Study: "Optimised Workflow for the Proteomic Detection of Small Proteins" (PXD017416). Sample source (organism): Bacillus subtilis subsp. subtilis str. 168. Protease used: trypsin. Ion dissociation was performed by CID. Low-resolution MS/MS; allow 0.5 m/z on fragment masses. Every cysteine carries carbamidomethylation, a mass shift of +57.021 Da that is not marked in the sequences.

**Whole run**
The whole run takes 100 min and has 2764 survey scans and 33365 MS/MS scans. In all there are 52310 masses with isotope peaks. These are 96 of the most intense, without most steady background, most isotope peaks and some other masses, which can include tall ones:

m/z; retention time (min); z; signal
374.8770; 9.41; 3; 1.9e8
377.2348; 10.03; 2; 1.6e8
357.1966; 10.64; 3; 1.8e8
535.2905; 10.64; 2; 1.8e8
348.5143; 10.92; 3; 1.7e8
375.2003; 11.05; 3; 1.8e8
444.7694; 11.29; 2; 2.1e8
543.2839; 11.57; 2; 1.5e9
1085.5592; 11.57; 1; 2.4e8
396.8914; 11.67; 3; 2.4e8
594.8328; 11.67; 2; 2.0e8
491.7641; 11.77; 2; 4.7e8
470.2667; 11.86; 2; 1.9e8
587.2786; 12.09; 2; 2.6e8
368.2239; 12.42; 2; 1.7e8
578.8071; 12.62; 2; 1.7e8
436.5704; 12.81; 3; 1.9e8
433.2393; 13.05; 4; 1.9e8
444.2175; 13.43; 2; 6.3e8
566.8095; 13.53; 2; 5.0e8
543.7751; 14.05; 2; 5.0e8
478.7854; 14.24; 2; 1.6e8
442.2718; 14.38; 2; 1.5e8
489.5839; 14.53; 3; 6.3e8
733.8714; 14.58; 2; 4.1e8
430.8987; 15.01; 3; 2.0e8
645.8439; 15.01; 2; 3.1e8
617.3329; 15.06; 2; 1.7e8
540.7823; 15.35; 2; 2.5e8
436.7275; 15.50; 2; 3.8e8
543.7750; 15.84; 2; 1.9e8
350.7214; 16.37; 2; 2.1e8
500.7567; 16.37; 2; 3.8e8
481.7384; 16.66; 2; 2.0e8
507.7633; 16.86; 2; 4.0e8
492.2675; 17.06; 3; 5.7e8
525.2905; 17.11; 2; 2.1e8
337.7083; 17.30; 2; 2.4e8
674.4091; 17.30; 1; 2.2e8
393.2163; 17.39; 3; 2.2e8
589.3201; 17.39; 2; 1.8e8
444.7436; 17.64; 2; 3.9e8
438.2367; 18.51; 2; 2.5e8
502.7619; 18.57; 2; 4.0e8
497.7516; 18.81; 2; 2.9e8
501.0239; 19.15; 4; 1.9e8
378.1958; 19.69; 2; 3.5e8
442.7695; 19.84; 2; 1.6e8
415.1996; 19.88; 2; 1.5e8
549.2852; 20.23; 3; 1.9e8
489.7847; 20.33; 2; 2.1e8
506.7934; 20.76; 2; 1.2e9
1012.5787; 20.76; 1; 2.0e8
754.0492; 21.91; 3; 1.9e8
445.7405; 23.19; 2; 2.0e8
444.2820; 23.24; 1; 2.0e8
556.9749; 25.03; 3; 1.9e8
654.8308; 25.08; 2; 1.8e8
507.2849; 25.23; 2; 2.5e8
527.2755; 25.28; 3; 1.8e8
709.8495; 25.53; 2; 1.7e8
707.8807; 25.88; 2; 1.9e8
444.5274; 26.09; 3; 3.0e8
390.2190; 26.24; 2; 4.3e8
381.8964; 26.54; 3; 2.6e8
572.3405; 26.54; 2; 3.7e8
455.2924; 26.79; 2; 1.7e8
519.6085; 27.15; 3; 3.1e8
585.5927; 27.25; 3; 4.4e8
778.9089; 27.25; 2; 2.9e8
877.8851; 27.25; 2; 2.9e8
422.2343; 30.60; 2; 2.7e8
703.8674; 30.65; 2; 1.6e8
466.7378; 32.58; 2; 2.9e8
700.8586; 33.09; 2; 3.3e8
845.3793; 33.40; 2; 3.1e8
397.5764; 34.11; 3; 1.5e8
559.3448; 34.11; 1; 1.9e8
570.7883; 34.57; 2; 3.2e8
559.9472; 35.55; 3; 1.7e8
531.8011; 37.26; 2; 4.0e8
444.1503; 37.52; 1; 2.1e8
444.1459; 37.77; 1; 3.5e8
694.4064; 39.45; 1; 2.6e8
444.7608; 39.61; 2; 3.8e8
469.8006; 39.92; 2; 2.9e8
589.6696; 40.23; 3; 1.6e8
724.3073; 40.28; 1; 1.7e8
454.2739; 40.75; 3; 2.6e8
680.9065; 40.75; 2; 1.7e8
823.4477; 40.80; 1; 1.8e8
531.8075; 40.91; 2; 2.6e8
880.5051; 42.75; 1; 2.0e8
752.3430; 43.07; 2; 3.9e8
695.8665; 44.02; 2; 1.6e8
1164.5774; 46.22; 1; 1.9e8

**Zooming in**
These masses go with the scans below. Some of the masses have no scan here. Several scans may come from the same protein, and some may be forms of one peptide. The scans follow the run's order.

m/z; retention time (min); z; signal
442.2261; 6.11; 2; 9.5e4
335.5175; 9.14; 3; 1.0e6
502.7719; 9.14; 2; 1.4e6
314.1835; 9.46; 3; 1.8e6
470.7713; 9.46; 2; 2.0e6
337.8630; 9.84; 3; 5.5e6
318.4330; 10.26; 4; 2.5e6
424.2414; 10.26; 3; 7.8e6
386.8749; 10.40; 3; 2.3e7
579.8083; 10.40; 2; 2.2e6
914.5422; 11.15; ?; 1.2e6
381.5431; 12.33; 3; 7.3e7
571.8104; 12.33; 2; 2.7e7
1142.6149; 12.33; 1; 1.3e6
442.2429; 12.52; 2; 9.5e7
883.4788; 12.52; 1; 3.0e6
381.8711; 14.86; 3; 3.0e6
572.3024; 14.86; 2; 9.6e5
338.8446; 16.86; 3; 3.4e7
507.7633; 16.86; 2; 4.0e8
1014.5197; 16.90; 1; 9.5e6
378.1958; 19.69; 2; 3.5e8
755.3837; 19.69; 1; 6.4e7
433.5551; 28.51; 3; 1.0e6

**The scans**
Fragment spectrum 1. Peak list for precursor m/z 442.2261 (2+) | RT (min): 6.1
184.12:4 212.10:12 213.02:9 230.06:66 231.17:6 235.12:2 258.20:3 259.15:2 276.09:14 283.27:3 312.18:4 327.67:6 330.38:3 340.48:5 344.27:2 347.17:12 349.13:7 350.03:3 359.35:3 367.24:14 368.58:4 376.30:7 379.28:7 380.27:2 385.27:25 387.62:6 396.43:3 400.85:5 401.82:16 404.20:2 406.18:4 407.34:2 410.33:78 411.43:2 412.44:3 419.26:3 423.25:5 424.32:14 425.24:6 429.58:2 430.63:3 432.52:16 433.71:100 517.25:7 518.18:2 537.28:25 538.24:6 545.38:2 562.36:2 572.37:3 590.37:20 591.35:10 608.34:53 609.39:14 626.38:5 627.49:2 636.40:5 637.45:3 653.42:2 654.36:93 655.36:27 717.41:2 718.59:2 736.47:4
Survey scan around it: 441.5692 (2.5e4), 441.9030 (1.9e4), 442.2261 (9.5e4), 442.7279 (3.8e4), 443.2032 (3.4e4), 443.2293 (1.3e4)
Putative peptide: M(ox)KAGIHPN - very high
Source protein: Large ribosomal subunit protein bL31 (rpmE, Q03223)
Fragment matches:
y2: 230.06
y3: 367.24
y5: 537.28
y6: 608.34
y7: 736.47
b2: 276.09
b3: 347.17
b4: 404.20
b5: 517.25
b6: 654.36
y2-H2O: 212.10
y3-H2O: 349.13
b2-H2O: 258.20
b6-H2O: 636.40
a6: 626.38
b5 iso1: 518.18
y5 iso1: 538.24
y6 iso1: 609.39
b6 iso1: 655.36

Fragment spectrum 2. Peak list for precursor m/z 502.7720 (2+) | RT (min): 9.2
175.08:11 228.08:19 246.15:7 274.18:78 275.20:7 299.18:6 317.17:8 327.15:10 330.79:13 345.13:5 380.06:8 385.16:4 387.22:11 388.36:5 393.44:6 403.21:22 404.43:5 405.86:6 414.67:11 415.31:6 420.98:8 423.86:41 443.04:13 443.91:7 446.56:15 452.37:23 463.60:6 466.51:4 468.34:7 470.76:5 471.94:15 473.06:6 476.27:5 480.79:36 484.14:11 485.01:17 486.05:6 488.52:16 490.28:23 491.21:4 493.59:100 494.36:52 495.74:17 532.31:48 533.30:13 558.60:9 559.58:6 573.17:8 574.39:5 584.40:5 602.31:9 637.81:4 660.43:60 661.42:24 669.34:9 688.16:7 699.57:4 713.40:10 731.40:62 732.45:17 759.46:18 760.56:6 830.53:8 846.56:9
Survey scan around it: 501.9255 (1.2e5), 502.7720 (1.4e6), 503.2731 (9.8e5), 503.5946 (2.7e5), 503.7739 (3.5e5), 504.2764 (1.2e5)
Putative peptide: TGSVKEEVR - very high
Source protein: Large ribosomal subunit protein bL31 (rpmE, Q03223)
Fragment matches:
y1: 175.08
y2: 274.18
y3: 403.21
y4: 532.31
y5: 660.43
y5^2: 330.79
y6: 759.46
y7: 846.56
y7^2: 423.86
y8^2: 452.37
b3: 246.15
b4: 345.13
b6: 602.31
b7: 731.40
b8: 830.53
y3-H2O: 385.16
b3-H2O: 228.08
b4-H2O: 327.15
b6-H2O: 584.40
b7-H2O: 713.40
a4: 317.17
precursor-H2O^2: 493.59
y4 iso1: 533.30
y5 iso1: 661.42
b7 iso1: 732.45
y6 iso1: 760.56

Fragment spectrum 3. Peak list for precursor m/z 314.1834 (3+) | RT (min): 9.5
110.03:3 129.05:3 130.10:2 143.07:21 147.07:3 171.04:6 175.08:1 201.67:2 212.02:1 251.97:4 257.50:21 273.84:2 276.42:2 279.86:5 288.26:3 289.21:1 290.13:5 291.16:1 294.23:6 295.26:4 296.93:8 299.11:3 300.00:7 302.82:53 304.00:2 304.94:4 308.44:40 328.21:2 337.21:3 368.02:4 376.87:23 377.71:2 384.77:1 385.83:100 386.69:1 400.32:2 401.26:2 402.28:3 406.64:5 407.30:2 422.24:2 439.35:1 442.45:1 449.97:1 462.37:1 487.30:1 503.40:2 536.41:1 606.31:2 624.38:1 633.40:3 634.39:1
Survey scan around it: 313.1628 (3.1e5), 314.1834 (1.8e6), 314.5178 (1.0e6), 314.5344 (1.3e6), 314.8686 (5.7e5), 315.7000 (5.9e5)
Putative peptide: GIHPNFKK - very high
Source protein: Large ribosomal subunit protein bL31 (rpmE, Q03223)
Fragment matches:
y1: 147.07
y5: 633.40
y6^2: 385.83
y6^3: 257.50
b2: 171.04
y6-H2O^2: 376.87
b3-H2O: 290.13
a2: 143.07
precursor-H2O^3: 308.44
H immonium: 110.03
y5 iso1: 634.39

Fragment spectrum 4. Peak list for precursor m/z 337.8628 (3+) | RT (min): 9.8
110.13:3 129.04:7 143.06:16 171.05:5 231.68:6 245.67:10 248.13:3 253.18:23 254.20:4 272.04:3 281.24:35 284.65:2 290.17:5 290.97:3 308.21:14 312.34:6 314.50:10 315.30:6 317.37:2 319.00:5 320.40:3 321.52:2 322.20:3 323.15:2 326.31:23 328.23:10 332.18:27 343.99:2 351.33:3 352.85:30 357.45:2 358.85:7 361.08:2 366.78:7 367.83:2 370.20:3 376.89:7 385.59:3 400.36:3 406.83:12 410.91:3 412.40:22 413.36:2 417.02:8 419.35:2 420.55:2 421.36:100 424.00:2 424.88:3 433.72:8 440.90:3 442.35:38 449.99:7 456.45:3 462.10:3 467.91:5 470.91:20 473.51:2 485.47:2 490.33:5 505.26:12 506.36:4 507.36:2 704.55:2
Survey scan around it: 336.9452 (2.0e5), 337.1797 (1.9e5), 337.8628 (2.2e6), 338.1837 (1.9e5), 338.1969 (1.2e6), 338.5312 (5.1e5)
Putative peptide: KAGIHPNFK - very high
Source protein: Large ribosomal subunit protein bL31 (rpmE, Q03223)
Fragment matches:
y4: 505.26
y4^2: 253.18
y7^2: 406.83
y8^2: 442.35
b4: 370.20
b8^2 or y8-NH3^2: 433.72
precursor-H2O^3: 332.18
H immonium: 110.13
y4 iso1: 506.36

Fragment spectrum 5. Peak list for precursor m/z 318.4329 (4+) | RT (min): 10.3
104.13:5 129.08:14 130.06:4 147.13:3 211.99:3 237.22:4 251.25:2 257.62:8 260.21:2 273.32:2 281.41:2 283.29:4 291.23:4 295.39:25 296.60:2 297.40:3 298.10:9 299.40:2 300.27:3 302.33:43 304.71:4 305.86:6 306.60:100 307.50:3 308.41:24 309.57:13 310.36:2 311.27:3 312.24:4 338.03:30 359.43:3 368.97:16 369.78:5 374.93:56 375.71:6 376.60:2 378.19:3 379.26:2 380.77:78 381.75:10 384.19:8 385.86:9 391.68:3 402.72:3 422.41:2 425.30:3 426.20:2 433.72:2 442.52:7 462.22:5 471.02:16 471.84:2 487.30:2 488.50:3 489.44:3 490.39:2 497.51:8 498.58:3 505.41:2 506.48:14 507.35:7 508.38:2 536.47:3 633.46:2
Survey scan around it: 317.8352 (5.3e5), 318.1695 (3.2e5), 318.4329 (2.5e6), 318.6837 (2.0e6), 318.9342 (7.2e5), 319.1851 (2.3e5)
Relative to scan 3, this peptide measures about 330.17 Da heavier. The peaks in common include that scan's y1, y5, y6^2 and y6^3.
Putative peptide: MKAGIHPNFKK - very high
Source protein: Large ribosomal subunit protein bL31 (rpmE, Q03223)
Fragment matches:
y1: 147.13
y3: 422.41
y5: 633.46
y6^2: 385.86
y6^3: 257.62
y7^3: 295.39
y8^2: 471.02
y9^2: 506.48
y9^3: 338.03
y10^3: 380.77
b2: 260.21
y1-H2O: 129.08

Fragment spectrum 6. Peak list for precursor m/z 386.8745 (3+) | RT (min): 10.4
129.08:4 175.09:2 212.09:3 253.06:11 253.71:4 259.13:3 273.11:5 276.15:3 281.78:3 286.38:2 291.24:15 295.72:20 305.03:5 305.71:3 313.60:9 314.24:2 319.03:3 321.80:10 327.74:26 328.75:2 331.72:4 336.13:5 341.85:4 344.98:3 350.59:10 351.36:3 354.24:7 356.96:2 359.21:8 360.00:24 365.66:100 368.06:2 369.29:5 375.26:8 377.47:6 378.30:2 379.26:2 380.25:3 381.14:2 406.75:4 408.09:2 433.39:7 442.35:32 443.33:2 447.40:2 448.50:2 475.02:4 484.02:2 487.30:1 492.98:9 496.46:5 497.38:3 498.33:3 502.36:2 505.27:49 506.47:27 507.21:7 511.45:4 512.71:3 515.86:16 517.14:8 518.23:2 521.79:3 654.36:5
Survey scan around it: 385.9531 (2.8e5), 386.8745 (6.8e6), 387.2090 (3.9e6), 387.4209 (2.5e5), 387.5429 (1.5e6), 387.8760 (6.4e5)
Against scan 1, this peptide measures about 275.16 Da heavier. Recurring here: scan 1's b5 and b6. Shifted by that mass: that scan's y2 to 505.27 (y4 here).
Putative peptide: M(ox)KAGIHPNFK - very high
Source protein: Large ribosomal subunit protein bL31 (rpmE, Q03223)
Fragment matches:
y4: 505.27
y5^2: 321.80
y7^2: 406.75
y8^2: 442.35
b5: 517.14
b6: 654.36
b6^2: 327.74
b5 iso1: 518.23

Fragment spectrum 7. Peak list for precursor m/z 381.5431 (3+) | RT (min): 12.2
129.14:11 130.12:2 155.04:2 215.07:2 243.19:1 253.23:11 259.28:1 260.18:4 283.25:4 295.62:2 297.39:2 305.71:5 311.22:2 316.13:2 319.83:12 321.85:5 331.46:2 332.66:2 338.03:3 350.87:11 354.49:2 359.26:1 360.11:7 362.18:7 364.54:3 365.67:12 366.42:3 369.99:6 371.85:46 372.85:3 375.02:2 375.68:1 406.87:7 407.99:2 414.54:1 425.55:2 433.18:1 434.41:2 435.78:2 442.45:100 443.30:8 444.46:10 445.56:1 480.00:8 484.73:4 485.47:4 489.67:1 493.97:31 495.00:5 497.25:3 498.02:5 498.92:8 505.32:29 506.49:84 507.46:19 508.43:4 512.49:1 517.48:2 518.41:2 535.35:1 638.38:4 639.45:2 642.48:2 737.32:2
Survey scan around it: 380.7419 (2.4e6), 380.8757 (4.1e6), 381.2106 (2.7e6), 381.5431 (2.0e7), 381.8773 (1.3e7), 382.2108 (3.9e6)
Compared with scan 6, the neutral mass is about 15.99 Da lighter. Shared peaks include scan 6's y4, y5^2, y7^2 and y8^2. Shifted by that mass, divided by the ion's charge: that scan's b6 to 638.38, b6^2 to 319.83.
Putative peptide: MKAGIHPNFK - very high
Source protein: Large ribosomal subunit protein bL31 (rpmE, Q03223)
Fragment matches:
y4: 505.32
y4^2: 253.23
y5^2: 321.85
y7^2: 406.87
y8^2: 442.45
y9^2: 506.49
b2: 260.18
b6: 638.38
b6^2: 319.83
b9^2: 498.92
y1-H2O: 129.14
b6 iso1: 639.45

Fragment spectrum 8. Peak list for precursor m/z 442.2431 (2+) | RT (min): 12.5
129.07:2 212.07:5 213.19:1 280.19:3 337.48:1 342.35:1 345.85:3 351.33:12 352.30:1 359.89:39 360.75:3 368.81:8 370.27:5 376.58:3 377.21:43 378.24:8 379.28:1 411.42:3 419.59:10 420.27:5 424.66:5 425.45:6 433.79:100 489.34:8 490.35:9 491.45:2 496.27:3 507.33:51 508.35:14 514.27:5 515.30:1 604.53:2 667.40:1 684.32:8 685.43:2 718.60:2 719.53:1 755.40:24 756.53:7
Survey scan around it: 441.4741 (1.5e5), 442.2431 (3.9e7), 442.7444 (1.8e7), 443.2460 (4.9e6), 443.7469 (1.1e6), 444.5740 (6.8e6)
Putative peptide: KAGIHPNF - very high
Source protein: Large ribosomal subunit protein bL31 (rpmE, Q03223)
Fragment matches:
y2: 280.19
y3: 377.21
y4: 514.27
y6: 684.32
y7: 755.40
b4: 370.27
b5: 507.33
b6: 604.53
b7^2: 359.89
y4-H2O: 496.27
b5-H2O: 489.34
b5-NH3: 490.35
b5-NH3 iso1: 491.45
b5 iso1: 508.35
y4 iso1: 515.30
y6 iso1: 685.43
y7 iso1: 756.53

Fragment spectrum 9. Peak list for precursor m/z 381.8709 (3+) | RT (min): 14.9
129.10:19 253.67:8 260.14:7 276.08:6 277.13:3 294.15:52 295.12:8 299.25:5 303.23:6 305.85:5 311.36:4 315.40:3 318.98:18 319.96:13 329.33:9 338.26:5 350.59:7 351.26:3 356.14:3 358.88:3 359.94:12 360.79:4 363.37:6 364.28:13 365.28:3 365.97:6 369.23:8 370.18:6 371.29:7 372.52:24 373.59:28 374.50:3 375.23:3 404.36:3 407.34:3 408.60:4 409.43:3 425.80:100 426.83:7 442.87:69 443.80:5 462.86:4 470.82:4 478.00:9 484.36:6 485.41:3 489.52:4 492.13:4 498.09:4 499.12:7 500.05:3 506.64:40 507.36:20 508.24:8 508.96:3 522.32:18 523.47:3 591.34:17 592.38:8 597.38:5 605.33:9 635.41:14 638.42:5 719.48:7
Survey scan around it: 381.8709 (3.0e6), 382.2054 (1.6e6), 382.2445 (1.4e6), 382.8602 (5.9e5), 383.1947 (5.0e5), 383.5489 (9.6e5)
Against scan 7, the neutral mass is about 0.98 Da heavier. Recurring here: that scan's b2, b6, y4^2, y7^2, y8^2 and y9^2.
Putative peptide: MKAGIHPN(deam)FK - very high
Source protein: Large ribosomal subunit protein bL31 (rpmE, Q03223)
Fragment matches:
y2: 294.15
y4^2: 253.67
y7^2: 407.34
y8^2: 442.87
y9^2: 506.64
b2: 260.14
b6: 638.42
b8^2: 425.80
y1-H2O: 129.10
a3: 303.23

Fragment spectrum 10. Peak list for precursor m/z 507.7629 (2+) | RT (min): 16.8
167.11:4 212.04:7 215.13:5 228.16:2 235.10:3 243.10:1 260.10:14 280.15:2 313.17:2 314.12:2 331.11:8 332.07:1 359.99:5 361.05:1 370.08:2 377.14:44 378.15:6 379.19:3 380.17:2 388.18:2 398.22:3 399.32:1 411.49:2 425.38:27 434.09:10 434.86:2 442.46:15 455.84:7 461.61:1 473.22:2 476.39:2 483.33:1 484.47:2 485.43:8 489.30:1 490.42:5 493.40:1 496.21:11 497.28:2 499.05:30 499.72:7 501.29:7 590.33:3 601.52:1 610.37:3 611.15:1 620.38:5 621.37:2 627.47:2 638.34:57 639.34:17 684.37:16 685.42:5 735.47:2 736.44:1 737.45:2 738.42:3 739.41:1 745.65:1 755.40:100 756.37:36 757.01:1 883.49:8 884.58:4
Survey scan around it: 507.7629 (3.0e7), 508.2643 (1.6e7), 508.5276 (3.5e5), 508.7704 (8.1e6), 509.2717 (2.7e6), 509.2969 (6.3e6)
Relative to scan 7, the neutral mass is about 128.10 Da lighter. The peaks in common include that scan's b2 and b6. Shifted by that mass, divided by the ion's charge: that scan's y4 to 377.14 (y3 here), y9^2 to 442.46 (y8^2 here).
Putative peptide: MKAGIHPNF - very high
Source protein: Large ribosomal subunit protein bL31 (rpmE, Q03223)
Fragment matches:
y2: 280.15
y3: 377.14
y6: 684.37
y7: 755.40
y8: 883.49
y8^2: 442.46
b2: 260.10
b3: 331.11
b5: 501.29
b6: 638.34
b8^2: 425.38
y4-H2O: 496.21
y7-NH3: 738.42
b6-H2O: 620.38
precursor-H2O^2: 499.05
b6 iso1: 639.34
y6 iso1: 685.42
y7-NH3 iso1: 739.41
y7 iso1: 756.37
y8 iso1: 884.58

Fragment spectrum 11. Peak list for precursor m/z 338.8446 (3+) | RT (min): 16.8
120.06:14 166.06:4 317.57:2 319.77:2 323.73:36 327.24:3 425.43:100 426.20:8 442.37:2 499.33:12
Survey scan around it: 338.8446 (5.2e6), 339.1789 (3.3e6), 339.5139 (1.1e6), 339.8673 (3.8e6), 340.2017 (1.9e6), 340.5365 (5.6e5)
Putative peptide: MKAGIHPNF - low
Source protein: Large ribosomal subunit protein bL31 (rpmE, Q03223), if the peptide is right
Fragment matches:
y1: 166.06
y8^2: 442.37
b6^2: 319.77
b8^2: 425.43
F immonium: 120.06

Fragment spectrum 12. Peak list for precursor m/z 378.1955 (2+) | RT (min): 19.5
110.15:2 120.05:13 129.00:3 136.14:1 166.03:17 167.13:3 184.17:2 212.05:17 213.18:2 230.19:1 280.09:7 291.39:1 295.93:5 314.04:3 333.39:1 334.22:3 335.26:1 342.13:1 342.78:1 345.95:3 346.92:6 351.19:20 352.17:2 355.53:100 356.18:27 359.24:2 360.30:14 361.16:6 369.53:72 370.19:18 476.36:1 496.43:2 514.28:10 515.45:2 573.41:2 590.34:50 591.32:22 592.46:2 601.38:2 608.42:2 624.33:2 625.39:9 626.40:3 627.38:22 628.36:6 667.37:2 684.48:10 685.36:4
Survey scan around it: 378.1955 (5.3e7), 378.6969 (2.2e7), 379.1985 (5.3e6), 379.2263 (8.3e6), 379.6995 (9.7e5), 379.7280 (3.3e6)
Compared with scan 8, this peptide measures about 128.10 Da lighter. Recurring here: that scan's y2, y4 and y6. Shifted by that mass: that scan's y7 to 627.38 (y5 here).
Putative peptide: AGIHPNF - high
Source protein: Large ribosomal subunit protein bL31 (rpmE, Q03223)
Fragment matches:
y1: 166.03
y2: 280.09
y4: 514.28
y5: 627.38
y6: 684.48
b2: 129.00
b6: 590.34
y3-H2O: 359.24
y3-NH3: 360.30
y6-NH3: 667.37
a4: 351.19
precursor-H2O^2: 369.53
H immonium: 110.15
F immonium: 120.05
y4 iso1: 515.45
b6 iso1: 591.32
y5 iso1: 628.36
y6 iso1: 685.36

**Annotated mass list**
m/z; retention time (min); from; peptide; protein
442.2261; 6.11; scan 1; M(ox)KAGIHPN; rpmE
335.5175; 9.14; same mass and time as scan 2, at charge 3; TGSVKEEVR; rpmE
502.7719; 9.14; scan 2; TGSVKEEVR; rpmE
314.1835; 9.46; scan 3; GIHPNFKK; rpmE
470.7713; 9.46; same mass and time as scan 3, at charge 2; GIHPNFKK; rpmE
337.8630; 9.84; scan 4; KAGIHPNFK; rpmE
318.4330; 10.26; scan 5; MKAGIHPNFKK; rpmE
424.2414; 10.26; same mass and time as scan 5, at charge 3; MKAGIHPNFKK; rpmE
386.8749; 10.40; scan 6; M(ox)KAGIHPNFK; rpmE
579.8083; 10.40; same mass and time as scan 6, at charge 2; M(ox)KAGIHPNFK; rpmE
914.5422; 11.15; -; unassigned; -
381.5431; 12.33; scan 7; MKAGIHPNFK; rpmE
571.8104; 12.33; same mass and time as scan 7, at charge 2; MKAGIHPNFK; rpmE
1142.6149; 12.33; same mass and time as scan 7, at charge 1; MKAGIHPNFK; rpmE
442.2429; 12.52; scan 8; KAGIHPNF; rpmE
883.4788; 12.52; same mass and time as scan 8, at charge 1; KAGIHPNF; rpmE
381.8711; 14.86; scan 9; MKAGIHPN(deam)FK; rpmE
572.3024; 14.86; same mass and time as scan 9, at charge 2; MKAGIHPN(deam)FK; rpmE
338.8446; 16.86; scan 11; MKAGIHPNF (uncertain); rpmE, if the peptide is right
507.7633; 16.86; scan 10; MKAGIHPNF; rpmE
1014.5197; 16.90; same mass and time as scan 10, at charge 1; MKAGIHPNF; rpmE
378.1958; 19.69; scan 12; AGIHPNF; rpmE
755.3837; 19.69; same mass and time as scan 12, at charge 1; AGIHPNF; rpmE
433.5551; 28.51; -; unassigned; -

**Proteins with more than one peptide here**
- Scans 1, 2, 3, 4, 5, 6, 7, 8, 9, 10 and 12: 9 peptides of Large ribosomal subunit protein bL31 (rpmE, Q03223). These scans cover residues 1-11 and 24-32 of its 66 residues. Scan 11 may belong here too.